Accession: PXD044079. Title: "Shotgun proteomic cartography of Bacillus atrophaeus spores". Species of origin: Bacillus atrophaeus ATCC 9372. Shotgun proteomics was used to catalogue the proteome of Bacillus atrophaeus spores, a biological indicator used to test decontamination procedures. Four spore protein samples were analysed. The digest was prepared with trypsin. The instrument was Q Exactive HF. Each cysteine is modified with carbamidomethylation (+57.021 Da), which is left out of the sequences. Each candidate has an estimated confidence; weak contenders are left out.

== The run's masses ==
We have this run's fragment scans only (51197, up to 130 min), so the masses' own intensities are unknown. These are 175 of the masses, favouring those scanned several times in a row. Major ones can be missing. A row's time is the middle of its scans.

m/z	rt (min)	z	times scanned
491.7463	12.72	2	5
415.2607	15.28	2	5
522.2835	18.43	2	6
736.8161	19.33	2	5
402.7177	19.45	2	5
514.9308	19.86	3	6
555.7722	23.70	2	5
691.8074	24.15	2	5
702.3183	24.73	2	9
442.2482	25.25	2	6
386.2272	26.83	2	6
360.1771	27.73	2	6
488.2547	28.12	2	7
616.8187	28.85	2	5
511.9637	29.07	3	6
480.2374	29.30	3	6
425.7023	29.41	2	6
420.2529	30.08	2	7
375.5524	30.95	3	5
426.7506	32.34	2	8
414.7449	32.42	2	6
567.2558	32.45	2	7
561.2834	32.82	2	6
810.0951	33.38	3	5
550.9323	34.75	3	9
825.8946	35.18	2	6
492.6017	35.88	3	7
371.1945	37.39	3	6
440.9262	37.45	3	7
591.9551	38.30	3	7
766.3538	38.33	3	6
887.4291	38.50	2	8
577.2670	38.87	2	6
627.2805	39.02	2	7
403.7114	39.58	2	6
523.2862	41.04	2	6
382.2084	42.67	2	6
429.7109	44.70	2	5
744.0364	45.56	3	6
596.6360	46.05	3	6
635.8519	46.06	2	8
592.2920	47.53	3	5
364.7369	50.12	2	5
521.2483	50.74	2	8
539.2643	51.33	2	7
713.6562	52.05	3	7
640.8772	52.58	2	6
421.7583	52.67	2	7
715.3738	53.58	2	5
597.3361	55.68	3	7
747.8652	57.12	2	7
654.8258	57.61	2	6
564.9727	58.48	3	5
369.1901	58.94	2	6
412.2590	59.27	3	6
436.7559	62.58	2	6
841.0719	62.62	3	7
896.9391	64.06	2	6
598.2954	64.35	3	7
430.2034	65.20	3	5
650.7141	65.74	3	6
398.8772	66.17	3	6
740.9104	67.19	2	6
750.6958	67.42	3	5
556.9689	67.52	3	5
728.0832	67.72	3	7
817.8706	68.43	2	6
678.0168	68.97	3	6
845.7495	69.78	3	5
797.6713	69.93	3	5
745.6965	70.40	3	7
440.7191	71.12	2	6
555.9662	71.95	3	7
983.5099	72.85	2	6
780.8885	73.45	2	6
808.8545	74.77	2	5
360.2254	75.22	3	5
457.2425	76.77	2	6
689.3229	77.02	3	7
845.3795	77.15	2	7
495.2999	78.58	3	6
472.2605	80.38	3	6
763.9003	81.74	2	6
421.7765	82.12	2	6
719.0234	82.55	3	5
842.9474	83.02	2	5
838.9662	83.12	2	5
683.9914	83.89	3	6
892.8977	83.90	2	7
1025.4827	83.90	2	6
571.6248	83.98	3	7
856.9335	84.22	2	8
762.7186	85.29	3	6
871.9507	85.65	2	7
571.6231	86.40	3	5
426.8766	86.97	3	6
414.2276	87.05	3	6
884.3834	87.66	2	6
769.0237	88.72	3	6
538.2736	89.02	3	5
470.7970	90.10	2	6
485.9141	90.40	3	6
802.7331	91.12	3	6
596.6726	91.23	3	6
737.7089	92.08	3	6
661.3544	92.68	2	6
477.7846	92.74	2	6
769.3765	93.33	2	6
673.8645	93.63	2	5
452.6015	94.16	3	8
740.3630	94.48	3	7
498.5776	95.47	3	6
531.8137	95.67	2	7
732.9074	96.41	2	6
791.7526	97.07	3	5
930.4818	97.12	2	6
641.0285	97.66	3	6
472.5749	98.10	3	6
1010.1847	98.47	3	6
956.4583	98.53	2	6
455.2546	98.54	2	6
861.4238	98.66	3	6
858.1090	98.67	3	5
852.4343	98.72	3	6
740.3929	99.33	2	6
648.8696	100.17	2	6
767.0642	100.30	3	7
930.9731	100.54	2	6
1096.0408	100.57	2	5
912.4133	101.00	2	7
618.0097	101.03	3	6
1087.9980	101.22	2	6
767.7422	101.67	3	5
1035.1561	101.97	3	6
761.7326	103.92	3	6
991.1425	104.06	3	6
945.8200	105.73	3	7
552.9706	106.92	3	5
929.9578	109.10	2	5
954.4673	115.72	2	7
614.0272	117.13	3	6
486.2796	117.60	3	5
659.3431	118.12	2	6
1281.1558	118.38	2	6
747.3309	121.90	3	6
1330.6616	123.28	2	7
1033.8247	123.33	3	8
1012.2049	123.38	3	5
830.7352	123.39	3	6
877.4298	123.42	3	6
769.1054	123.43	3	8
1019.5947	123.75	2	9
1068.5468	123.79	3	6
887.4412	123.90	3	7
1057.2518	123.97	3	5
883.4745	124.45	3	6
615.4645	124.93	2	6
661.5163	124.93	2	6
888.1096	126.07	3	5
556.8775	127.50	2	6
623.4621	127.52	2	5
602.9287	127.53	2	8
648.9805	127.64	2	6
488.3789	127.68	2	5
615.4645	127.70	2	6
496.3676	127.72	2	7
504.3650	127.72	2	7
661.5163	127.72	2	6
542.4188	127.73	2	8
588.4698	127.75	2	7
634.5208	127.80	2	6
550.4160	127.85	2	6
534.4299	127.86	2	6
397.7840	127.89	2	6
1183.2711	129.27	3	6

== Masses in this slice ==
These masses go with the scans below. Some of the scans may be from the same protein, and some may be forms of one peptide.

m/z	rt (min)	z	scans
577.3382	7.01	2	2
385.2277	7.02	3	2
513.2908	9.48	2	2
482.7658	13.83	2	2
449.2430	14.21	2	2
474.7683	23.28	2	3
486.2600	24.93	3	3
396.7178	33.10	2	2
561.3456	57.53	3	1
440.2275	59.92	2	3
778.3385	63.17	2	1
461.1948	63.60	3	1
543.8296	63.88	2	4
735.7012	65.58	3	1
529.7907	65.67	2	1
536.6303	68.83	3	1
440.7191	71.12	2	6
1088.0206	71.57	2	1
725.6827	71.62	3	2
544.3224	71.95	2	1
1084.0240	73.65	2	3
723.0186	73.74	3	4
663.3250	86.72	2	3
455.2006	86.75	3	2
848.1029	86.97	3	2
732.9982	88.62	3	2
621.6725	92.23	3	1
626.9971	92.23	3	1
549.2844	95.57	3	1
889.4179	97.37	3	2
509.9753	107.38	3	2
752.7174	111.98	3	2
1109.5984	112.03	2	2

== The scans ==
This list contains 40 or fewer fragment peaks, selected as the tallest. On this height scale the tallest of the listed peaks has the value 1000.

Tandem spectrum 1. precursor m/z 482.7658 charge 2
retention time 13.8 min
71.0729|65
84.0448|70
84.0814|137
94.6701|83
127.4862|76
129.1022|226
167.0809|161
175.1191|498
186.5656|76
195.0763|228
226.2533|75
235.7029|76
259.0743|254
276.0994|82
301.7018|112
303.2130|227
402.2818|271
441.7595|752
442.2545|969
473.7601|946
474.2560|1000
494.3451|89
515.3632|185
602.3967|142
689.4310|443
First choice: QM[Oxidation]SSLVKR [almost certain, 99%]
Annotation: y1 at 175.1191 | y2 at 303.2130 | y3 at 402.2818 | y4 at 515.3632 | y5 at 602.3967 | y5++ at 301.7018 | y6 at 689.4310 | b2 at 276.0994 | b2-NH3 at 259.0743 | p-H2O++ at 473.7601 | p-NH3++ at 474.2560 | immonium Q-NH3 at 84.0448 | immonium K-NH3 at 84.0814

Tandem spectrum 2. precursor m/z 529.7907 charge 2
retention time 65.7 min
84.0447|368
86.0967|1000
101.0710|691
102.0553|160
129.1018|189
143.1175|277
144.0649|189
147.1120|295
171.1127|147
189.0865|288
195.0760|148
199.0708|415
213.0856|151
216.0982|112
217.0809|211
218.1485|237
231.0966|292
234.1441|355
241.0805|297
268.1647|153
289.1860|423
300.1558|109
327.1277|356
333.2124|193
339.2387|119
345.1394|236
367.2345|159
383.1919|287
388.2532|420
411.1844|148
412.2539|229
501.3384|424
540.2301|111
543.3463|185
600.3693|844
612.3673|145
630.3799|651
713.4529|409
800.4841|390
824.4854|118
First choice: EEGLEIVAAK [almost certain, 99%]
Annotation: y1 at 147.1120 | y2 at 218.1485 | y3 at 289.1860 | y4 at 388.2532 | y5 at 501.3384 | y6 at 630.3799 | y8 at 800.4841 | y1-H2O at 129.1018 | y6-H2O at 612.3673 | b2-H2O at 241.0805 | b4-H2O at 411.1844 | b5-H2O at 540.2301 | a1 at 102.0553 | a2 at 231.0966 | internal-GL-CO at 143.1175 | internal-GL at 171.1127 | internal-EGL at 300.1558 | immonium E-H2O at 84.0447 | immonium L/I at 86.0967
Further peaks fit a co-eluting peptide: DTQIGPLVSK/2 at m/z 529.30, with b2 at 217.0809 | y2 at 234.1441 | y3 at 333.2124 | b3 at 345.1394 | y5 at 543.3463 | y6 at 600.3693 | y7 at 713.4529

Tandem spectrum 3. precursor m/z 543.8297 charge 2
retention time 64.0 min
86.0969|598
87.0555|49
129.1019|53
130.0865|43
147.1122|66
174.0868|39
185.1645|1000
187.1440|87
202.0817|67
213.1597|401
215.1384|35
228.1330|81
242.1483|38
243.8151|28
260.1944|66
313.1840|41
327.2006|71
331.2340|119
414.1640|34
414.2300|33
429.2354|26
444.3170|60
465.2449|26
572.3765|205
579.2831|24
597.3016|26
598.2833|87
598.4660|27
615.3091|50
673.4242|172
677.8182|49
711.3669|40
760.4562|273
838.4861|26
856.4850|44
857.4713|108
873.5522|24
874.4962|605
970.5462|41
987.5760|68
First choice: VLNSTGALALK [almost certain, 99%]
Annotation: y1 at 147.1122 | y2 at 260.1944 | y3 at 331.2340 | y4 at 444.3170 | y6 at 572.3765 | y7 at 673.4242 | y8 at 760.4562 | y9 at 874.4962 | y10 at 987.5760 | b2 at 213.1597 | b3 at 327.2006 | b4 at 414.2300 | y1-H2O at 129.1019 | y1-NH3 at 130.0865 | y9-H2O at 856.4850 | y9-NH3 at 857.4713 | y9-NH3++ at 429.2354 | y10-NH3 at 970.5462 | a2 at 185.1645 | internal-NS-CO at 174.0868 | internal-NS at 202.0817 | internal-LN at 228.1330 | internal-GAL at 242.1483 | internal-GALA at 313.1840 | immonium L/I at 86.0969 | immonium N at 87.0555

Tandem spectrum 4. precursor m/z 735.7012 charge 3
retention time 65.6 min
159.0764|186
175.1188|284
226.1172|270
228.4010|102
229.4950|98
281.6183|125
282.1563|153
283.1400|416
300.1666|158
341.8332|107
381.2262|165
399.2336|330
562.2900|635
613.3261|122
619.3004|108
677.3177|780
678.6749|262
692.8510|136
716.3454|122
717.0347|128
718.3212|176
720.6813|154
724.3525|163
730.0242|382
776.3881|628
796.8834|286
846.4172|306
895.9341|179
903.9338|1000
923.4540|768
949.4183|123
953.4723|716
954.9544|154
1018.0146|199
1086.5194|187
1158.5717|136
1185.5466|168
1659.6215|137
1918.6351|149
First choice: GNKVDVVKGEAYFVDSNSVR with a sodium ion in place of a proton (+21.982 Da); the site is not settled [highly likely, 90%]
Annotation: y1 at 175.1188 | y5 at 562.2900 | y6 at 677.3177 | y7 at 776.3881 | y8 at 923.4540 | y9 at 1086.5194 | y14++ at 796.8834 | y15++ at 846.4172 | y16++ at 903.9338 | y17++ at 953.4723 | y18+++ at 678.6749 | b3 at 300.1666 | b4 at 399.2336 | b6 at 613.3261 | b3-H2O at 282.1563 | b3-NH3 at 283.1400 | b4-H2O at 381.2262 | p-NH3+++ at 730.0242

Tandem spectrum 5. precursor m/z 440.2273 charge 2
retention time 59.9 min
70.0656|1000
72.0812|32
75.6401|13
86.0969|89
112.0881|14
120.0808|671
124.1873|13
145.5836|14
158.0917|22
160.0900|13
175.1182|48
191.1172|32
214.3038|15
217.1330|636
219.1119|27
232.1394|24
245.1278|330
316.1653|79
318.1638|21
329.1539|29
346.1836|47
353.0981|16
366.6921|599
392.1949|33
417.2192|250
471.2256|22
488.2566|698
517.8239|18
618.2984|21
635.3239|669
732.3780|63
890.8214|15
First choice: FPFAANGR [almost certain, 99%]
Annotation: y1 at 175.1182 | y2 at 232.1394 | y3 at 346.1836 | y4 at 417.2192 | y5 at 488.2566 | y6 at 635.3239 | y6++ at 318.1638 | y7 at 732.3780 | y7++ at 366.6921 | b2 at 245.1278 | b3 at 392.1949 | y1-NH3 at 158.0917 | y3-NH3 at 329.1539 | y5-NH3 at 471.2256 | y6-NH3 at 618.2984 | a2 at 217.1330 | internal-FA-CO at 191.1172 | internal-FA at 219.1119 | internal-PFA at 316.1653 | immonium P at 70.0656 | immonium R-NH3 at 112.0881 | immonium F at 120.0808

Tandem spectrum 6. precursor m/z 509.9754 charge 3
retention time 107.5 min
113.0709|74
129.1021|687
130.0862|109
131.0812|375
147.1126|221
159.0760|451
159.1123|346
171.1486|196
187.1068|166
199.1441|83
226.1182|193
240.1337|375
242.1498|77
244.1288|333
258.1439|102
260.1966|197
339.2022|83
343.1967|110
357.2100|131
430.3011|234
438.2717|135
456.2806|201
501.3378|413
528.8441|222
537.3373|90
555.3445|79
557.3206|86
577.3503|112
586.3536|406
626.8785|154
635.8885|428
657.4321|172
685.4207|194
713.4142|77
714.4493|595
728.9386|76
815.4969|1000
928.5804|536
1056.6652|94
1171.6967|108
First choice: ASVVDKLTGGVAGLLK [almost certain, 99%]
Annotation: y1 at 147.1126 | y2 at 260.1966 | y4 at 430.3011 | y5 at 501.3378 | y7 at 657.4321 | y8 at 714.4493 | y9 at 815.4969 | y10 at 928.5804 | y11 at 1056.6652 | y11++ at 528.8441 | y12 at 1171.6967 | y12++ at 586.3536 | y13++ at 635.8885 | y14++ at 685.4207 | y15++ at 728.9386 | b2 at 159.0760 | b3 at 258.1439 | b4 at 357.2100 | b7 at 713.4142 | y1-H2O at 129.1021 | y1-NH3 at 130.0862 | y10-NH3++ at 456.2806 | y12-H2O++ at 577.3503 | y13-H2O++ at 626.8785 | b3-H2O at 240.1337 | b4-H2O at 339.2022 | a2 at 131.0812 | internal-SV-CO at 159.1123 | internal-VV-CO at 171.1486 | internal-SV at 187.1068 | internal-VV at 199.1441 | internal-AGL at 242.1498 | internal-DK at 244.1288 | internal-VDK at 343.1967

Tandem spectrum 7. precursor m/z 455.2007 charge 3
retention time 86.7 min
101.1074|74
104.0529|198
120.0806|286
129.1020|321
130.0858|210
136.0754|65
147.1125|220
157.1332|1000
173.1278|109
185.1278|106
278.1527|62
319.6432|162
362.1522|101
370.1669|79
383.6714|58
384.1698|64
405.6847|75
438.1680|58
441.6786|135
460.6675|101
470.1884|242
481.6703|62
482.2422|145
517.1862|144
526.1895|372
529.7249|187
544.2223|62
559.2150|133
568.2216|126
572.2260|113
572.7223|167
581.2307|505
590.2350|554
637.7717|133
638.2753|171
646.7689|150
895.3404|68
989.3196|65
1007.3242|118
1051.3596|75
First choice: ALSLNETDGFMK + a calcium ion in place of two protons (+37.947 Da) (site open) [about even, 40%]
Annotation: y1 at 147.1125 | y2 at 278.1527 | y4 at 482.2422 | y10++ at 590.2350 | b2 at 185.1278 | y1-H2O at 129.1020 | y1-NH3 at 130.0858 | y10-H2O++ at 581.2307 | y11-H2O++ at 637.7717 | a2 at 157.1332 | immonium K at 101.1074 | immonium M at 104.0529 | immonium F at 120.0806 | y11-H2O++ 13C at 638.2753

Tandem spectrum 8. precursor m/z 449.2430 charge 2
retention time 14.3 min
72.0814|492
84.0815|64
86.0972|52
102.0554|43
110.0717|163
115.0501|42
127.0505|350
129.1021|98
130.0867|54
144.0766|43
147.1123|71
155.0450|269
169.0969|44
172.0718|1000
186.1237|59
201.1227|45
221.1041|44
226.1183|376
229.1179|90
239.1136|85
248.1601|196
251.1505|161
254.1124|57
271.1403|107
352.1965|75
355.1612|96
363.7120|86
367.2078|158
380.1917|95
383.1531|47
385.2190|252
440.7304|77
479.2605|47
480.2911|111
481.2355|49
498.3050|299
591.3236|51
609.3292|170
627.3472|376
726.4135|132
First choice: GNVEIHTK [almost certain, 99%]
Annotation: y1 at 147.1123 | y2 at 248.1601 | y3 at 385.2190 | y4 at 498.3050 | y5 at 627.3472 | y6 at 726.4135 | y6++ at 363.7120 | b2 at 172.0718 | b3 at 271.1403 | y1-H2O at 129.1021 | y1-NH3 at 130.0867 | y3-H2O at 367.2078 | y4-H2O at 480.2911 | y5-H2O at 609.3292 | b2-NH3 at 155.0450 | b3-NH3 at 254.1124 | b4-NH3 at 383.1531 | a2 at 144.0766 | p-NH3++ at 440.7304 | internal-VE-CO at 201.1227 | internal-HT-H2O at 221.1041 | internal-VE at 229.1179 | internal-HT at 239.1136 | internal-IH at 251.1505 | internal-IHT at 352.1965 | internal-EIH at 380.1917 | internal-VEIH at 479.2605 | immonium V at 72.0814 | immonium K-NH3 at 84.0815 | immonium L/I at 86.0972 | immonium E at 102.0554 | immonium H at 110.0717

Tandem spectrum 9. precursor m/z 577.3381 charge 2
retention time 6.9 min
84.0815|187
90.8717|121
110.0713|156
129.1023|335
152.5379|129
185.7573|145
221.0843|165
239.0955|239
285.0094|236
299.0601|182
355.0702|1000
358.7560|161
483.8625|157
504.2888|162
First choice: KKGNVEIHTK [about even, 60%]
Annotation: b9++ at 504.2888 | y1-H2O at 129.1023 | immonium K-NH3 at 84.0815 | immonium H at 110.0713

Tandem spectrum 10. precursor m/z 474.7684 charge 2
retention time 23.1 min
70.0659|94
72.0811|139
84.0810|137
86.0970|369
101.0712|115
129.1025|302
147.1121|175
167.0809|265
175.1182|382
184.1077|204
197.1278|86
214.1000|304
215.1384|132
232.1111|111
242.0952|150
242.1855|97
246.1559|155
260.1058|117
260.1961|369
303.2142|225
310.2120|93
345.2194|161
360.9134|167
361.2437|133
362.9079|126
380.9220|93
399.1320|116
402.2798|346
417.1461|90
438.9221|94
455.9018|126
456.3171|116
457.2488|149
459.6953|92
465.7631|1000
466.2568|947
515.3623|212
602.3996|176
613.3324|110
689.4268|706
Compared with scan 1, this peptide measures about 15.99 Da lighter. Recurring here: scan 1's y1, y2, y3, y4, y5 and y6. Moved by the same mass: that scan's b2 to 260.1058.
First choice: QMSSLVKR [almost certain, 99%]
Annotation: y1 at 175.1182 | y2 at 303.2142 | y3 at 402.2798 | y4 at 515.3623 | y5 at 602.3996 | y6 at 689.4268 | y6++ at 345.2194 | b2 at 260.1058 | b2-H2O at 242.0952 | b4-NH3 at 417.1461 | a1 at 101.0712 | a2 at 232.1111 | p-H2O++ at 465.7631 | p-NH3++ at 466.2568 | immonium V at 72.0811 | immonium K-NH3 at 84.0810 | immonium L/I at 86.0970

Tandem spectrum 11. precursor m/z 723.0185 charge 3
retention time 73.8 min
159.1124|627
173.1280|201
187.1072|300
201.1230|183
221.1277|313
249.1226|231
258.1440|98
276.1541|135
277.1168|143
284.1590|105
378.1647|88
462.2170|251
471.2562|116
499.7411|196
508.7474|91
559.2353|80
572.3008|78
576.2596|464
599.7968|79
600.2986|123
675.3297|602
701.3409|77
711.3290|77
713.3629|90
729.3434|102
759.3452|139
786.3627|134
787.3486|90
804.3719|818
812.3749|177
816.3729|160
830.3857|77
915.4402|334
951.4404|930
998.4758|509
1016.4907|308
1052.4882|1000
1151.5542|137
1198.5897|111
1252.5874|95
First choice: SVEEKADGVTVTFEVNGEEK [almost certain, 99%]
Annotation: y2 at 276.1541 | y4 at 462.2170 | y5 at 576.2596 | y6 at 675.3297 | y7 at 804.3719 | y8 at 951.4404 | y9 at 1052.4882 | y10 at 1151.5542 | b2 at 187.1072 | b7 at 759.3452 | b8 at 816.3729 | b9 at 915.4402 | b10 at 1016.4907 | b10++ at 508.7474 | y2-H2O at 258.1440 | y5-NH3 at 559.2353 | y7-H2O at 786.3627 | y7-NH3 at 787.3486 | b10-H2O at 998.4758 | b10-H2O++ at 499.7411 | b12-H2O at 1198.5897 | b12-H2O++ at 599.7968 | a2 at 159.1124 | internal-VT-CO at 173.1280 | internal-VT at 201.1230 | internal-TF-CO at 221.1277 | internal-TF at 249.1226 | internal-FE at 277.1168 | internal-TFE at 378.1647

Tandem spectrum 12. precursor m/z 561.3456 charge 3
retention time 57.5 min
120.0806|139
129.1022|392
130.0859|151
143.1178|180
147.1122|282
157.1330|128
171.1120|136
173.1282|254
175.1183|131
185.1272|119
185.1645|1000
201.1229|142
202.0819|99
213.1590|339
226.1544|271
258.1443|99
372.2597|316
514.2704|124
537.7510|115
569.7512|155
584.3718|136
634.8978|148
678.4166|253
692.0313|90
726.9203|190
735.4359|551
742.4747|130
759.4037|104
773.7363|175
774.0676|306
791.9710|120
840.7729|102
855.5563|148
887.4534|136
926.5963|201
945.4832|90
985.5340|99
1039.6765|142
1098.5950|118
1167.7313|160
Relative to scan 3, this peptide measures about 595.37 Da heavier. Shared peaks include that scan's b2 and y1. Shifted by that mass: scan 3's y2 to 855.5563 (y7 here), y3 to 926.5963 (y8 here), y4 to 1039.6765 (y9 here), y6 to 1167.7313 (y11 here).
First choice: VLNSTGALALKEIPKK [almost certain, 99%]
Annotation: y1 at 147.1122 | y3 at 372.2597 | y6 at 742.4747 | y7 at 855.5563 | y8 at 926.5963 | y9 at 1039.6765 | y11 at 1167.7313 | y11++ at 584.3718 | y12++ at 634.8978 | y13++ at 678.4166 | y14++ at 735.4359 | y15++ at 791.9710 | b2 at 213.1590 | y1-H2O at 129.1022 | y1-NH3 at 130.0859 | y14-NH3++ at 726.9203 | a2 at 185.1645 | internal-AL-CO at 157.1330 | internal-AL at 185.1272 | internal-NS at 202.0819 | internal-PK at 226.1544 | internal-KE at 258.1443

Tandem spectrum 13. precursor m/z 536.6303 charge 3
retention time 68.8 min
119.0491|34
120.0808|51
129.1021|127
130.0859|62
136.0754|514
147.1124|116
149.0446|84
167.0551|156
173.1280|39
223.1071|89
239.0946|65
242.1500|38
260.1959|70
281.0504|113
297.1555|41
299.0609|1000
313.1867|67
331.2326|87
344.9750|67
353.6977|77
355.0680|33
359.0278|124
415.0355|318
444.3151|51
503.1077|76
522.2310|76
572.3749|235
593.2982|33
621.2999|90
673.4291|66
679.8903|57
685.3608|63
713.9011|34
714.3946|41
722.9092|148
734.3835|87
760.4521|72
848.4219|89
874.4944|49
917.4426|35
Compared with scan 3, the neutral mass is about 521.22 Da heavier. Shared peaks include that scan's y1, y2, y3, y4, y6, y7, y8 and y9. Moved by the same mass: scan 3's b2 to 734.3835 (b6 here), b3 to 848.4219 (b7 here).
First choice: YSDRVLNSTGALALK [almost certain, 99%]
Annotation: y1 at 147.1124 | y2 at 260.1959 | y3 at 331.2326 | y4 at 444.3151 | y6 at 572.3749 | y7 at 673.4291 | y8 at 760.4521 | y9 at 874.4944 | y14++ at 722.9092 | b4 at 522.2310 | b5 at 621.2999 | b6 at 734.3835 | b7 at 848.4219 | y1-H2O at 129.1021 | y1-NH3 at 130.0859 | y14-H2O++ at 713.9011 | y14-NH3++ at 714.3946 | b8-H2O at 917.4426 | a2 at 223.1071 | a5 at 593.2982 | internal-GAL at 242.1500 | internal-GALA at 313.1867 | immonium Y at 136.0754

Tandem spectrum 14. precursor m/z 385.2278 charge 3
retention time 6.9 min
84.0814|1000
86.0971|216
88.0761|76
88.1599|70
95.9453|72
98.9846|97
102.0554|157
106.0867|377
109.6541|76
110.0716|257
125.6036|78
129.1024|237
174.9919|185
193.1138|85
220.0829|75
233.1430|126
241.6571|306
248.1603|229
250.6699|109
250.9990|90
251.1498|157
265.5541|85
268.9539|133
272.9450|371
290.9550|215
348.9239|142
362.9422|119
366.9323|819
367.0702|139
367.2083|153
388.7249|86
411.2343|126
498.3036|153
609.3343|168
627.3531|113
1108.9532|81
Compared with scan 8, the neutral mass is about 256.19 Da heavier. The peaks in common include scan 8's y2, y4 and y5.
First choice: KKGNVEIHTK [almost certain, 99%]
Annotation: y2 at 248.1603 | y3++ at 193.1138 | y4 at 498.3036 | y5 at 627.3531 | b2++ at 129.1024 | y3-H2O at 367.2083 | y5-H2O at 609.3343 | b4-NH3 at 411.2343 | immonium K-NH3 at 84.0814 | immonium L/I at 86.0971 | immonium E at 102.0554 | immonium H at 110.0716

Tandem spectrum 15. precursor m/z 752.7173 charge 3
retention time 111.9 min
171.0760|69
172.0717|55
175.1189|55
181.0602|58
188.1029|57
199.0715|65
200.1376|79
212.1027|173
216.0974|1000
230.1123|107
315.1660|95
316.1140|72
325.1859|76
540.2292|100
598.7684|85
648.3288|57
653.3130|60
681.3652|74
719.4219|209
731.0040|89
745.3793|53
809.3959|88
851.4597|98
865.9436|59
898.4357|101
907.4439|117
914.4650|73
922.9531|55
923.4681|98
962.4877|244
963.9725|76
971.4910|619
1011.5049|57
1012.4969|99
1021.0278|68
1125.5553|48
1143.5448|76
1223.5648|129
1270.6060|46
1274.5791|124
First choice: TNVPNIYAIGDIIDGPPLAHK, carrying a calcium ion in place of two protons (+37.947 Da) at an undetermined site [about even, 40%]
Annotation: y7 at 719.4219 | y12 at 1270.6060 | y15++ at 809.3959 | y16++ at 865.9436 | y17++ at 922.9531 | y18++ at 971.4910 | y19++ at 1021.0278 | b2 at 216.0974 | b3 at 315.1660 | y18-H2O++ at 962.4877 | y19-NH3++ at 1012.4969 | b2-NH3 at 199.0715 | a2 at 188.1029 | internal-PN at 212.1027 | internal-PNI at 325.1859

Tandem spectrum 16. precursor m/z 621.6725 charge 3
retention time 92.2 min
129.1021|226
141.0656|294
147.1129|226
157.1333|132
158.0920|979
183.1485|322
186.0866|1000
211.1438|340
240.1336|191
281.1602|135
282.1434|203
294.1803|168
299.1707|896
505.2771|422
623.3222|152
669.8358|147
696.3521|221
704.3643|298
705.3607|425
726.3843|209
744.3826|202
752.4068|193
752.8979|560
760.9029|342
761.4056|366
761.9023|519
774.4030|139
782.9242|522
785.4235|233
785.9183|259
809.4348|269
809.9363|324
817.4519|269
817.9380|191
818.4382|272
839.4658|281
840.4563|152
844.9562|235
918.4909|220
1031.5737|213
First choice: NAILATGSRPIELPNFK, carrying a sodium ion in place of a proton (+21.982 Da) at an undetermined site [about even, 40%]
Annotation: y1 at 147.1129 | y2 at 294.1803 | y4 at 505.2771 | y13++ at 726.3843 | y14++ at 782.9242 | y15++ at 839.4658 | b2 at 186.0866 | b3 at 299.1707 | b15++ at 785.4235 | y1-H2O at 129.1021 | y14-NH3++ at 774.4030 | b3-H2O at 281.1602 | b3-NH3 at 282.1434 | a2 at 158.0920 | internal-PI-CO at 183.1485 | internal-PI at 211.1438 | b15++ 13C at 785.9183

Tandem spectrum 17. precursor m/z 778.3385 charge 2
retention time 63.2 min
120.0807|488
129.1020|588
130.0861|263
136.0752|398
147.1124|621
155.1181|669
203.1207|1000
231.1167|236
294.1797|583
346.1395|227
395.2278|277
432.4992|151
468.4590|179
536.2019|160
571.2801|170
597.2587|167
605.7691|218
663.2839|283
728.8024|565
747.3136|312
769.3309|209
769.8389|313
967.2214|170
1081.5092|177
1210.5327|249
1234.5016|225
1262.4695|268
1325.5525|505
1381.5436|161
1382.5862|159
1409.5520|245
First choice: VMDENSAQTYTFK with a sodium ion in place of a proton (+21.982 Da) (unlocalised) [highly likely, 90%]
Annotation: y1 at 147.1124 | y2 at 294.1797 | y3 at 395.2278 | y10 at 1210.5327 | y10++ at 605.7691 | y11 at 1325.5525 | y11++ at 663.2839 | y12++ at 728.8024 | b2 at 231.1167 | b3 at 346.1395 | b12 at 1409.5520 | y1-H2O at 129.1020 | y1-NH3 at 130.0861 | y10-NH3++ at 597.2587 | a2 at 203.1207 | p-H2O++ at 769.3309 | immonium F at 120.0807 | immonium Y at 136.0752 | p-H2O++ 13C at 769.8389

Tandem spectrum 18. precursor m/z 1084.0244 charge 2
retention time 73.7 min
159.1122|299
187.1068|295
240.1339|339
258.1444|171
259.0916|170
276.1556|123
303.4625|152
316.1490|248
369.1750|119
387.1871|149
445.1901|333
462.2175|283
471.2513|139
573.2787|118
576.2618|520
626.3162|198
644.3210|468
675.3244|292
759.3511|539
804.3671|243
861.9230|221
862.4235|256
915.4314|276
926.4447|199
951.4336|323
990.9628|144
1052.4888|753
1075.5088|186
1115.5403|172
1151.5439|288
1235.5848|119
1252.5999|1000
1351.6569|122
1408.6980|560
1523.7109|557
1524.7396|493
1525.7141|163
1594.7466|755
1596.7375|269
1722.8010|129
Same neutral mass as scan 11, in a different charge state and at about the same time. Shared peaks include scan 11's y2, y4, y5, y6, y7, y8, y9 and y10.
First choice: SVEEKADGVTVTFEVNGEEK [almost certain, 99%]
Annotation: y2 at 276.1556 | y4 at 462.2175 | y5 at 576.2618 | y6 at 675.3244 | y7 at 804.3671 | y8 at 951.4336 | y9 at 1052.4888 | y10 at 1151.5439 | y11 at 1252.5999 | y12 at 1351.6569 | y13 at 1408.6980 | y14 at 1523.7109 | y15 at 1594.7466 | y16++ at 861.9230 | y17++ at 926.4447 | y18++ at 990.9628 | b2 at 187.1068 | b3 at 316.1490 | b4 at 445.1901 | b5 at 573.2787 | b6 at 644.3210 | b7 at 759.3511 | b9 at 915.4314 | b11 at 1115.5403 | y2-H2O at 258.1444 | y3-H2O at 387.1871 | y11-NH3 at 1235.5848 | b6-H2O at 626.3162 | a2 at 159.1122 | p-NH3++ at 1075.5088 | internal-EE at 259.0916 | y16++ 13C at 862.4235

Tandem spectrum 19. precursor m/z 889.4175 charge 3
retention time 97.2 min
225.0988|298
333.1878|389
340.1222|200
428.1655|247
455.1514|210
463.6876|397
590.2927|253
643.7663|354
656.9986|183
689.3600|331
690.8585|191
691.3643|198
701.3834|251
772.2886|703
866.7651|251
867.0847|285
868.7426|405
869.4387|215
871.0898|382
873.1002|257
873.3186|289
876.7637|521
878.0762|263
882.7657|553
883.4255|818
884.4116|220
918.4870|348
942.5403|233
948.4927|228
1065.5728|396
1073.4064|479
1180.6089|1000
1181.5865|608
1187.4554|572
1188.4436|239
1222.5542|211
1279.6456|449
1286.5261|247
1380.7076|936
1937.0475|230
First choice: HSDDM[Oxidation]GITAENVTVDFTKVQEWK [almost certain, 99%]
Annotation: y2 at 333.1878 | y4 at 590.2927 | y5 at 689.3600 | y7 at 918.4870 | y8 at 1065.5728 | y9 at 1180.6089 | y10 at 1279.6456 | y11 at 1380.7076 | y11++ at 690.8585 | b2 at 225.0988 | b3 at 340.1222 | b4 at 455.1514 | b7 at 772.2886 | b10 at 1073.4064 | b11 at 1187.4554 | b12 at 1286.5261 | b12++ at 643.7663 | b8-H2O++ at 428.1655 | b9-H2O++ at 463.6876 | p-H2O+++ at 883.4255 | y11++ 13C at 691.3643

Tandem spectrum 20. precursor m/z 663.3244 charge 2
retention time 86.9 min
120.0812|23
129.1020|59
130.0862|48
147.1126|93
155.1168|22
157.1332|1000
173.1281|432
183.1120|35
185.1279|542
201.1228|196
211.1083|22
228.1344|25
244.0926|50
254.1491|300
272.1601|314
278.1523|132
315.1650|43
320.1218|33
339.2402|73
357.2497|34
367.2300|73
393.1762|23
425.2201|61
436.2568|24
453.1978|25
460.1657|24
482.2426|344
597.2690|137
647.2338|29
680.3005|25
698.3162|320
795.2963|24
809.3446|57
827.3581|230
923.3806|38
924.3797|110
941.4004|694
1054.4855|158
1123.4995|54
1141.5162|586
First choice: ALSLNETDGFMK [almost certain, 99%]
Annotation: y1 at 147.1126 | y2 at 278.1523 | y3 at 425.2201 | y4 at 482.2426 | y5 at 597.2690 | y6 at 698.3162 | y7 at 827.3581 | y8 at 941.4004 | y9 at 1054.4855 | y10 at 1141.5162 | b2 at 185.1279 | b3 at 272.1601 | y1-H2O at 129.1020 | y1-NH3 at 130.0862 | y6-H2O at 680.3005 | y7-H2O at 809.3446 | y8-NH3 at 924.3797 | y10-H2O at 1123.4995 | b3-H2O at 254.1491 | b4-H2O at 367.2300 | a2 at 157.1332 | internal-LS-CO at 173.1281 | internal-LS-H2O at 183.1120 | internal-LS at 201.1228 | internal-LN at 228.1344 | internal-NE at 244.0926 | internal-SLN at 315.1650 | internal-DGF at 320.1218 | internal-NETD at 460.1657 | immonium F at 120.0812

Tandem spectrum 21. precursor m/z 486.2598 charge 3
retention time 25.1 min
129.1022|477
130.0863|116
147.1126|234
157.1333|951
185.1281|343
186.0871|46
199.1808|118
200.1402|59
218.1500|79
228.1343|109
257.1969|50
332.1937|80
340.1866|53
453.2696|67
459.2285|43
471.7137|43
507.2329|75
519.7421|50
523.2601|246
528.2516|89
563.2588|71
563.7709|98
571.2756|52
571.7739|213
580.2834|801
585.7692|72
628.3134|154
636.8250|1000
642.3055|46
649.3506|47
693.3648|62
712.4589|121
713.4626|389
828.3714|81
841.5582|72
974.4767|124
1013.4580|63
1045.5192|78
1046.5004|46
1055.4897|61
First choice: ALINAGHRYENAK [almost certain, 99%]
Annotation: y1 at 147.1126 | y2 at 218.1500 | y3 at 332.1937 | y7++ at 459.2285 | y8 at 974.4767 | y9 at 1045.5192 | y9++ at 523.2601 | y10++ at 580.2834 | y11++ at 636.8250 | y12++ at 693.3648 | b2 at 185.1281 | y1-H2O at 129.1022 | y1-NH3 at 130.0863 | y2-H2O at 200.1402 | y10-H2O++ at 571.2756 | y10-NH3++ at 571.7739 | y11-NH3++ at 628.3134 | a2 at 157.1333 | internal-NA at 186.0871 | internal-IN at 228.1343 | internal-RYEN at 563.2588

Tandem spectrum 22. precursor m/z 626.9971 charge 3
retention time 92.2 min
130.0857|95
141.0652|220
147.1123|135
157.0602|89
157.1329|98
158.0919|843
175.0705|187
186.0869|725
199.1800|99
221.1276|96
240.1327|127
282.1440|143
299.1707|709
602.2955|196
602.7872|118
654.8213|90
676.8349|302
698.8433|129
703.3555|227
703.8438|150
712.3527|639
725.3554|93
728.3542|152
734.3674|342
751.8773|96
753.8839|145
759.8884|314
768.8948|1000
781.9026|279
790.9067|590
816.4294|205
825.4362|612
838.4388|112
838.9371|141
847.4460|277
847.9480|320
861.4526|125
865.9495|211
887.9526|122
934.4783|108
First choice: NAILATGSRPIELPNFK with a calcium ion in place of two protons (+37.947 Da); the site is not settled [about even, 40%]
Annotation: y1 at 147.1123 | y12++ at 698.8433 | y13++ at 734.3674 | y14++ at 790.9067 | y15++ at 847.4460 | b2 at 186.0869 | b3 at 299.1707 | y1-NH3 at 130.0857 | y13-H2O++ at 725.3554 | y14-H2O++ at 781.9026 | y15-H2O++ at 838.4388 | y15-NH3++ at 838.9371 | b3-NH3 at 282.1440 | a2 at 158.0919 | y15++ 13C at 847.9480

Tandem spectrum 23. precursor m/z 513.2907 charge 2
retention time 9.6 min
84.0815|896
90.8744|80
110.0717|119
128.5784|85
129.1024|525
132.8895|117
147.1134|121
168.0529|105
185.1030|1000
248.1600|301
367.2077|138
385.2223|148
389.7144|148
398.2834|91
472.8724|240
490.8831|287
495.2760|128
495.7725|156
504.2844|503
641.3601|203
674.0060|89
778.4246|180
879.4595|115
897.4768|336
Relative to scan 8, the neutral mass is about 128.10 Da heavier. Recurring here: that scan's y1, y2 and y3.
First choice: KGNVEIHTK [almost certain, 99%]
Annotation: y1 at 147.1134 | y2 at 248.1600 | y3 at 385.2223 | y8 at 897.4768 | b6 at 641.3601 | b7 at 778.4246 | b7++ at 389.7144 | b8 at 879.4595 | y1-H2O at 129.1024 | y3-H2O at 367.2077 | p-H2O++ at 504.2844 | immonium K-NH3 at 84.0815 | immonium H at 110.0717

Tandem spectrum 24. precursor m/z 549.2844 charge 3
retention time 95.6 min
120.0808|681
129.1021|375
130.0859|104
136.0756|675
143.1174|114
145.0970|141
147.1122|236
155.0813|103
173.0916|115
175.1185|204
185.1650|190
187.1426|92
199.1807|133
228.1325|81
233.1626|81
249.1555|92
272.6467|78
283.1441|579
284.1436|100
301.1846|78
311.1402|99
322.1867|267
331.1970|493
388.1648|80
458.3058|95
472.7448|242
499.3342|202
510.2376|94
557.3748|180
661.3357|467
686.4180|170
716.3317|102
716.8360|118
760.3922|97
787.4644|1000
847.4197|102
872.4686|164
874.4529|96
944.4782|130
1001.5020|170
First choice: ATLGGVCLNVGCIPSK [highly likely, 90%]
Annotation: y1 at 147.1122 | y3 at 331.1970 | y6 at 661.3357 | y7 at 760.3922 | y8 at 874.4529 | b2 at 173.0916 | y1-H2O at 129.1021 | y1-NH3 at 130.0859 | b2-H2O at 155.0813 | a2 at 145.0970 | internal-LGG at 228.1325 | internal-CLN at 388.1648

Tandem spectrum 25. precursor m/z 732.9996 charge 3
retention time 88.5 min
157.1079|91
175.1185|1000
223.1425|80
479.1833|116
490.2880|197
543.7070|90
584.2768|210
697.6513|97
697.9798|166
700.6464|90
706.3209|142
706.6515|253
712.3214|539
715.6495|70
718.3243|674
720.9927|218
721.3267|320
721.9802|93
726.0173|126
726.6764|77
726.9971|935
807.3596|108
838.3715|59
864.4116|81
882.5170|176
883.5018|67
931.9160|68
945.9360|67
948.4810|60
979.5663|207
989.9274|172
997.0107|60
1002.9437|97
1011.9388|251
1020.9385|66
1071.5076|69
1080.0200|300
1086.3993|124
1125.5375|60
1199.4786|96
First choice: unidentified

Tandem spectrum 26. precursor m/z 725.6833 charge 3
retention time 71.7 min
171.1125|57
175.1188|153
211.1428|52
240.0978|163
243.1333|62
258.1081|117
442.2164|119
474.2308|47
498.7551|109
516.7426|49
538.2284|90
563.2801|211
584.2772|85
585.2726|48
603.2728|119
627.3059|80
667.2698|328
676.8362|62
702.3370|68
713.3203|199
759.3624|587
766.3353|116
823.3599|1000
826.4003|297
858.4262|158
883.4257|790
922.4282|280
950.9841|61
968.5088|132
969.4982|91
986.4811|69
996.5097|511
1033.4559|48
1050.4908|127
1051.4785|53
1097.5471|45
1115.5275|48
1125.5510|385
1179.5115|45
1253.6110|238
First choice: RPNTDELGLEQVGVEM[Oxidation]TDR [almost certain, 99%]
Annotation: y1 at 175.1188 | y4 at 538.2284 | y5 at 667.2698 | y6 at 766.3353 | y7 at 823.3599 | y8 at 922.4282 | y9 at 1050.4908 | b5 at 584.2772 | b6 at 713.3203 | b7 at 826.4003 | b8 at 883.4257 | b8++ at 442.2164 | b9 at 996.5097 | b9++ at 498.7551 | b10 at 1125.5510 | b10++ at 563.2801 | b11 at 1253.6110 | b11++ at 627.3059 | b12++ at 676.8362 | y4-CH4SO at 474.2308 | y5-CH4SO at 603.2728 | y6-CH4SO at 702.3370 | y7-CH4SO at 759.3624 | y8-CH4SO at 858.4262 | y9-NH3 at 1033.4559 | y9-H2O++ at 516.7426 | y10-CH4SO at 1115.5275 | a9 at 968.5088 | internal-LG at 171.1125 | internal-EQ-H2O at 240.0978 | internal-EL at 243.1333 | internal-EQ at 258.1081

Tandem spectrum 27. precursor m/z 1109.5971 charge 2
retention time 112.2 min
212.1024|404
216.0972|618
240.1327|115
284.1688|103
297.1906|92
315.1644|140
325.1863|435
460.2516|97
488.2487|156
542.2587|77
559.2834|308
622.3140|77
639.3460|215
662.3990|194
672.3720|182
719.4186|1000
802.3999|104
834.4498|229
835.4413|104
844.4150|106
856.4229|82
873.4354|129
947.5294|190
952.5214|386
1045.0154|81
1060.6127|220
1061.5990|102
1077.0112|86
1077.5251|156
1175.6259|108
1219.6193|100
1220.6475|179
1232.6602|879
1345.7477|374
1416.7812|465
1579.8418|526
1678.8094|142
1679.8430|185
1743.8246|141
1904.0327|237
First choice: TNVPNIYAIGDIIDGPPLAHK [almost certain, 99%]
Annotation: y2 at 284.1688 | y6 at 662.3990 | y7 at 719.4186 | y8 at 834.4498 | y9 at 947.5294 | y10 at 1060.6127 | y11 at 1175.6259 | y12 at 1232.6602 | y13 at 1345.7477 | y14 at 1416.7812 | y15 at 1579.8418 | y18 at 1904.0327 | y18++ at 952.5214 | b2 at 216.0972 | b3 at 315.1644 | b6 at 639.3460 | b7 at 802.3999 | b8 at 873.4354 | b6-NH3 at 622.3140 | b8-NH3 at 856.4229 | internal-PN at 212.1024 | internal-PNI at 325.1863 | internal-PNIY at 488.2487 | internal-PNIYA at 559.2834 | internal-PNIYAI at 672.3720

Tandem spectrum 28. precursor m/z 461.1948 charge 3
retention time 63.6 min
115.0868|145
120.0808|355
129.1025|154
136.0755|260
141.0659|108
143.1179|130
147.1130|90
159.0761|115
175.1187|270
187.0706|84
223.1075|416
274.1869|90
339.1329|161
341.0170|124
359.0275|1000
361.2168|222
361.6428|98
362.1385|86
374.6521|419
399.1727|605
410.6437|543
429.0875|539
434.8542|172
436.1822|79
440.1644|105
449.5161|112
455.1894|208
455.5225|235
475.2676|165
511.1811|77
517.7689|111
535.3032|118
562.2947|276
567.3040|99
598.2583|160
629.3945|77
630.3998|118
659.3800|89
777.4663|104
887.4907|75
First choice: GEAYFVDSNSVR and a calcium ion in place of two protons (+37.947 Da), position not fixed by the fragments [highly likely, 90%]
Annotation: y1 at 175.1187 | y2 at 274.1869 | y3 at 361.2168 | y4 at 475.2676 | y5 at 562.2947 | y10++ at 598.2583 | y10+++ at 399.1727 | b2 at 187.0706 | a2 at 159.0761 | p-H2O+++ at 455.1894 | p-NH3+++ at 455.5225 | immonium F at 120.0808 | immonium Y at 136.0755

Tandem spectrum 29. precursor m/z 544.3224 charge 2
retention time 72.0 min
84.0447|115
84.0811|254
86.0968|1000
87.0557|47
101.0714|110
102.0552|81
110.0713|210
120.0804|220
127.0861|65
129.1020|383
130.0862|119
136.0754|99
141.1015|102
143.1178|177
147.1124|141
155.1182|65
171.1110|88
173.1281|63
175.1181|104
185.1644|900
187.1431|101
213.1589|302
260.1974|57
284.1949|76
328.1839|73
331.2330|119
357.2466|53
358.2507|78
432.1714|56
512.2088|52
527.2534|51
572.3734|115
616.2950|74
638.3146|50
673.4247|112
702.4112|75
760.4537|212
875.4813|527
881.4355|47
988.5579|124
Relative to scan 3, this peptide measures about 0.99 Da heavier. Recurring here: that scan's b2, y1, y2, y3, y6, y7 and y8. Shifted by that mass: scan 3's b3 to 328.1839, y9 to 875.4813, y10 to 988.5579.
First choice: VLN[Deamidated]STGALALK [almost certain, 99%]
Annotation: y1 at 147.1124 | y2 at 260.1974 | y3 at 331.2330 | y6 at 572.3734 | y7 at 673.4247 | y8 at 760.4537 | y9 at 875.4813 | y10 at 988.5579 | b2 at 213.1589 | b3 at 328.1839 | y1-H2O at 129.1020 | y1-NH3 at 130.0862 | a2 at 185.1644 | immonium K-NH3 at 84.0811 | immonium L/I at 86.0968

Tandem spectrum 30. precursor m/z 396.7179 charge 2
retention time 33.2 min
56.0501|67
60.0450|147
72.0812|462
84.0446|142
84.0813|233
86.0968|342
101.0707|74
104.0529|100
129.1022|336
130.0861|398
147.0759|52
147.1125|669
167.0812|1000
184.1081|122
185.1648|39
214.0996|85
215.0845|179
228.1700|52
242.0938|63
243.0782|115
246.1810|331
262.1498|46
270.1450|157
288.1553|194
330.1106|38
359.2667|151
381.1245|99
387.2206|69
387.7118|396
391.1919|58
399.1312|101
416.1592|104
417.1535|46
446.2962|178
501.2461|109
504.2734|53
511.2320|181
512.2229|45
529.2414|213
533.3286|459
Against scan 10, the neutral mass is about 156.10 Da lighter. Shifted by that mass: that scan's y2 to 147.1125 (y1 here), y3 to 246.1810 (y2 here), y4 to 359.2667 (y3 here), y5 to 446.2962 (y4 here), y6 to 533.3286 (y5 here).
First choice: QMSSLVK [almost certain, 99%]
Annotation: y1 at 147.1125 | y2 at 246.1810 | y3 at 359.2667 | y4 at 446.2962 | y5 at 533.3286 | y1-H2O at 129.1022 | y1-NH3 at 130.0861 | y2-H2O at 228.1700 | b2-H2O at 242.0938 | b2-NH3 at 243.0782 | b3-NH3 at 330.1106 | b4-H2O at 416.1592 | b5-H2O at 529.2414 | a1 at 101.0707 | p-H2O++ at 387.7118 | internal-SSL-H2O at 270.1450 | internal-SSL at 288.1553 | internal-SSLV at 387.2206 | immonium S at 60.0450 | immonium V at 72.0812 | immonium Q-NH3 at 84.0446 | immonium K-NH3 at 84.0813 | immonium L/I at 86.0968 | immonium M at 104.0529

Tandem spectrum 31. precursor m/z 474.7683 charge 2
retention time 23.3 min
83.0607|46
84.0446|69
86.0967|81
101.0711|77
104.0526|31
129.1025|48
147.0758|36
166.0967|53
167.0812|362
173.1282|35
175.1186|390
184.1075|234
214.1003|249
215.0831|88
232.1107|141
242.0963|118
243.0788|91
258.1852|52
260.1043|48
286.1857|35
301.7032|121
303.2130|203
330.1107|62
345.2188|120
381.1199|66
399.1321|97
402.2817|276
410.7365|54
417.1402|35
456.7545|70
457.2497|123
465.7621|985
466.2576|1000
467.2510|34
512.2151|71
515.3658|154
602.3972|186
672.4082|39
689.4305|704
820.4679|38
The same precursor as scan 10 and at about the same time. Shared peaks include scan 10's b2, y1, y2, y3, y4, y5, y6 and y6++.
First choice: QMSSLVKR [almost certain, 99%]
Annotation: y1 at 175.1186 | y2 at 303.2130 | y3 at 402.2817 | y4 at 515.3658 | y4++ at 258.1852 | y5 at 602.3972 | y5++ at 301.7032 | y6 at 689.4305 | y6++ at 345.2188 | y7 at 820.4679 | y7++ at 410.7365 | b2 at 260.1043 | y2-NH3 at 286.1857 | y6-NH3 at 672.4082 | b2-H2O at 242.0963 | b2-NH3 at 243.0788 | b3-NH3 at 330.1107 | b4-NH3 at 417.1402 | a1 at 101.0711 | a2 at 232.1107 | p-H2O++ at 465.7621 | p-NH3++ at 466.2576 | immonium Q-NH3 at 84.0446 | immonium L/I at 86.0967 | immonium M at 104.0526

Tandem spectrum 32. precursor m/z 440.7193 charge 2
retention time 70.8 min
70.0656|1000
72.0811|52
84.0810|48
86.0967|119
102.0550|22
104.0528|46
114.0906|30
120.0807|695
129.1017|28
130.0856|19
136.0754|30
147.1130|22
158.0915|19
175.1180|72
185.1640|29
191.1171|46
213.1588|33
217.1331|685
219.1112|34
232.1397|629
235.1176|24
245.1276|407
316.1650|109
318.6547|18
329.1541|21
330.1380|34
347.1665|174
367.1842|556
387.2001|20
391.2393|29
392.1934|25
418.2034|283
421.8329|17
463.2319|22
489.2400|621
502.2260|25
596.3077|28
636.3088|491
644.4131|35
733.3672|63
Compared with scan 5, the neutral mass is about 0.98 Da heavier. Recurring here: that scan's b2, b3, y1 and y2. Moved by the same mass, divided by the ion's charge: that scan's y3 to 347.1665, y4 to 418.2034, y5 to 489.2400, y6 to 636.3088, y6++ to 318.6547.
First choice: FPFAAN[Deamidated]GR [almost certain, 99%]
Annotation: y1 at 175.1180 | y2 at 232.1397 | y3 at 347.1665 | y4 at 418.2034 | y5 at 489.2400 | y6 at 636.3088 | y6++ at 318.6547 | y7 at 733.3672 | y7++ at 367.1842 | b2 at 245.1276 | b3 at 392.1934 | b4 at 463.2319 | y1-NH3 at 158.0915 | y3-H2O at 329.1541 | y3-NH3 at 330.1380 | a2 at 217.1331 | internal-FA-CO at 191.1171 | internal-FA at 219.1112 | internal-PFA at 316.1650 | internal-PFAA at 387.2001 | internal-PFAAN[Deamidated] at 502.2260 | immonium P at 70.0656 | immonium F at 120.0807

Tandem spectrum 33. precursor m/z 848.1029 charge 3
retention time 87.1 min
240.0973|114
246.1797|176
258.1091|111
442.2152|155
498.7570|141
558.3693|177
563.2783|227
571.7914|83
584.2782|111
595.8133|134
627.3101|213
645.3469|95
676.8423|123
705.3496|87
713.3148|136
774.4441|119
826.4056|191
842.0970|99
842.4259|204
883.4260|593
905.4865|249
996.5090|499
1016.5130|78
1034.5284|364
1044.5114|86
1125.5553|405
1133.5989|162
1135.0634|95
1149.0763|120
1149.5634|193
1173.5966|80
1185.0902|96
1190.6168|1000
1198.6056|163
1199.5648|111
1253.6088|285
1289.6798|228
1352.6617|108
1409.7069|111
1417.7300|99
Against scan 26, this peptide measures about 367.26 Da heavier. The peaks in common include scan 26's b8++, b9, b9++, b10, b10++, b11, b11++ and b12++. Shifted by that mass: that scan's y4 to 905.4865 (y8 here), y5 to 1034.5284 (y9 here), y6 to 1133.5989 (y10 here), y7 to 1190.6168 (y11 here), y8 to 1289.6798 (y12 here).
First choice: RPNTDELGLEQVGVEMTDRGVVK [almost certain, 99%]
Annotation: y2 at 246.1797 | y5 at 558.3693 | y7 at 774.4441 | y8 at 905.4865 | y9 at 1034.5284 | y10 at 1133.5989 | y11 at 1190.6168 | y11++ at 595.8133 | y12 at 1289.6798 | y12++ at 645.3469 | y13 at 1417.7300 | b5 at 584.2782 | b6 at 713.3148 | b7 at 826.4056 | b8 at 883.4260 | b8++ at 442.2152 | b9 at 996.5090 | b9++ at 498.7570 | b10 at 1125.5553 | b10++ at 563.2783 | b11 at 1253.6088 | b11++ at 627.3101 | b12 at 1352.6617 | b12++ at 676.8423 | b13 at 1409.7069 | b13++ at 705.3496 | b21++ at 1149.0763 | b22++ at 1198.6056 | y9-H2O at 1016.5130 | y11-NH3 at 1173.5966 | y22-NH3++ at 1185.0902 | p-H2O+++ at 842.0970 | p-NH3+++ at 842.4259 | internal-EQ-H2O at 240.0973 | internal-EQ at 258.1091

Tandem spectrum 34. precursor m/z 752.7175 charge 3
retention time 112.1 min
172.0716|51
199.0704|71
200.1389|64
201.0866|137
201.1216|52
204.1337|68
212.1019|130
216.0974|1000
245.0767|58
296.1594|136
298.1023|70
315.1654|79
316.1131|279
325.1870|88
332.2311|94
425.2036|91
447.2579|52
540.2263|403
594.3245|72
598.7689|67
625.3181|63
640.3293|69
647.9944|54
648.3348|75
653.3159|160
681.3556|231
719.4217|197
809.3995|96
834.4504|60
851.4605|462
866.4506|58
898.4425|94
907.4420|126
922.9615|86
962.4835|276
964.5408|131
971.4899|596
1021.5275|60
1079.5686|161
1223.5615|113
First choice: TNVPNIYAIGDIIDGPPLAHK with a calcium ion in place of two protons (+37.947 Da); the site is not settled [about even, 40%]
Annotation: y7 at 719.4217 | y8 at 834.4504 | y15++ at 809.3995 | y17++ at 922.9615 | y18++ at 971.4899 | y18+++ at 647.9944 | b2 at 216.0974 | b3 at 315.1654 | y18-H2O++ at 962.4835 | b2-NH3 at 199.0704 | internal-PNI at 325.1870 | y18+++ 13C at 648.3348

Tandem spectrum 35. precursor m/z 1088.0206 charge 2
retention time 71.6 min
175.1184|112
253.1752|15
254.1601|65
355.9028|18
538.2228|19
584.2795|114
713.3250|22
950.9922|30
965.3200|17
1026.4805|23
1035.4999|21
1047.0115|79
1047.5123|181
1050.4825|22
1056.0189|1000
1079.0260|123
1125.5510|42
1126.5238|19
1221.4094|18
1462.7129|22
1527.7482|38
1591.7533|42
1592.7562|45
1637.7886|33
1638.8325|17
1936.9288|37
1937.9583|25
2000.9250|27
Same neutral mass as scan 26, in a different charge state and at about the same time. Shared peaks include that scan's b5, b6, b10, y1, y4 and y9.
First choice: RPNTDELGLEQVGVEM[Oxidation]TDR [highly likely, 90%]
Annotation: y1 at 175.1184 | y4 at 538.2228 | y9 at 1050.4825 | y13 at 1462.7129 | y14 at 1591.7533 | b2 at 254.1601 | b5 at 584.2795 | b6 at 713.3250 | b10 at 1125.5510 | b15 at 1637.7886 | b18 at 2000.9250 | b18-CH4SO at 1936.9288 | p-CH4SO++ at 1056.0189 | p-H2O++ at 1079.0260 | y14 13C at 1592.7562

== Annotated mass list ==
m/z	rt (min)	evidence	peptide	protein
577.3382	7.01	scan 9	KKGNVEIHTK (uncertain)	Dihydrolipoyl dehydrogenase (A0ABM5LVS4), if the peptide is right
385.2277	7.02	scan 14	KKGNVEIHTK	Dihydrolipoyl dehydrogenase (A0ABM5LVS4)
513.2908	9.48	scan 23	KGNVEIHTK	Dihydrolipoyl dehydrogenase (A0ABM5LVS4)
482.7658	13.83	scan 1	QM[Oxidation]SSLVKR	Dihydrolipoyl dehydrogenase (A0ABM5LVS4)
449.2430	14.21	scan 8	GNVEIHTK	Dihydrolipoyl dehydrogenase (A0ABM5LVS4)
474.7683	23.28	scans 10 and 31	QMSSLVKR	Dihydrolipoyl dehydrogenase (A0ABM5LVS4)
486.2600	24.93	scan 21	ALINAGHRYENAK	Dihydrolipoyl dehydrogenase (A0ABM5LVS4)
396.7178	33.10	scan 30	QMSSLVK	Dihydrolipoyl dehydrogenase (A0ABM5LVS4)
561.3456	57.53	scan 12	VLNSTGALALKEIPKK	Dihydrolipoyl dehydrogenase (A0ABM5LVS4)
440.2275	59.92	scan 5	FPFAANGR	Dihydrolipoyl dehydrogenase (A0ABM5LVS4)
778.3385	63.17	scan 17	VMDENSAQTYTFK with a sodium ion in place of a proton (+21.982 Da) (unlocalised)	Dihydrolipoyl dehydrogenase (A0ABM5LVS4)
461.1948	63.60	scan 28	GEAYFVDSNSVR, carrying a calcium ion in place of two protons (+37.947 Da) at an undetermined site	Dihydrolipoyl dehydrogenase (A0ABM5LVS4)
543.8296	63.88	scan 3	VLNSTGALALK	Dihydrolipoyl dehydrogenase (A0ABM5LVS4)
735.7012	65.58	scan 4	GNKVDVVKGEAYFVDSNSVR, carrying a sodium ion in place of a proton (+21.982 Da) at an undetermined site	Dihydrolipoyl dehydrogenase (A0ABM5LVS4)
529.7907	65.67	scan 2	EEGLEIVAAK	Dihydrolipoyl dehydrogenase (A0ABM5LVS4)
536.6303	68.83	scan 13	YSDRVLNSTGALALK	Dihydrolipoyl dehydrogenase (A0ABM5LVS4)
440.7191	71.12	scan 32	FPFAAN[Deamidated]GR	Dihydrolipoyl dehydrogenase (A0ABM5LVS4)
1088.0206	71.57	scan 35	RPNTDELGLEQVGVEM[Oxidation]TDR	Dihydrolipoyl dehydrogenase (A0ABM5LVS4)
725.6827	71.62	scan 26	RPNTDELGLEQVGVEM[Oxidation]TDR	Dihydrolipoyl dehydrogenase (A0ABM5LVS4)
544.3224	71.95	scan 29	VLN[Deamidated]STGALALK	Dihydrolipoyl dehydrogenase (A0ABM5LVS4)
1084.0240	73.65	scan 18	SVEEKADGVTVTFEVNGEEK	Dihydrolipoyl dehydrogenase (A0ABM5LVS4)
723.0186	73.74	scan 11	SVEEKADGVTVTFEVNGEEK	Dihydrolipoyl dehydrogenase (A0ABM5LVS4)
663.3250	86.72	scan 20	ALSLNETDGFMK	Dihydrolipoyl dehydrogenase (A0ABM5LVS4)
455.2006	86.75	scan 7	ALSLNETDGFMK with a calcium ion in place of two protons (+37.947 Da) (unlocalised) (only a guess)	Dihydrolipoyl dehydrogenase (A0ABM5LVS4), if the peptide is right
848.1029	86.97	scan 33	RPNTDELGLEQVGVEMTDRGVVK	Dihydrolipoyl dehydrogenase (A0ABM5LVS4)
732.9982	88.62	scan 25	unlabelled	-
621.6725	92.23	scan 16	NAILATGSRPIELPNFK with a sodium ion in place of a proton (+21.982 Da) (unlocalised) (only a guess)	Dihydrolipoyl dehydrogenase (A0ABM5LVS4), if the peptide is right
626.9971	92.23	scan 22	NAILATGSRPIELPNFK + a calcium ion in place of two protons (+37.947 Da) (site open) (only a guess)	Dihydrolipoyl dehydrogenase (A0ABM5LVS4), if the peptide is right
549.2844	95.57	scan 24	ATLGGVCLNVGCIPSK	Dihydrolipoyl dehydrogenase (A0ABM5LVS4)
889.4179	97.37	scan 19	HSDDM[Oxidation]GITAENVTVDFTKVQEWK	Dihydrolipoyl dehydrogenase (A0ABM5LVS4)
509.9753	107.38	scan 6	ASVVDKLTGGVAGLLK	Dihydrolipoyl dehydrogenase (A0ABM5LVS4)
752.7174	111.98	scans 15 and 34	TNVPNIYAIGDIIDGPPLAHK + a calcium ion in place of two protons (+37.947 Da) (site open) (only a guess)	Dihydrolipoyl dehydrogenase (A0ABM5LVS4), if the peptide is right
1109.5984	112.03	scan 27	TNVPNIYAIGDIIDGPPLAHK	Dihydrolipoyl dehydrogenase (A0ABM5LVS4)

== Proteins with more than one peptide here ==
- Scans 1, 2, 3, 4, 5, 6, 8, 10, 11, 12, 13, 14, 17, 18, 19, 20, 21, 23, 24, 26, 27, 28, 29, 30, 31, 32, 33 and 35: 22 peptides of Dihydrolipoyl dehydrogenase (BATR1942_05075, A0ABM5LVS4). These scans cover residues 41-141, 159-178, 218-225, 229-238, 243-262, 276-298, 305-325 and 371-400 of its 470 residues. Scans 7, 9, 15, 16, 22 and 34 may belong here too.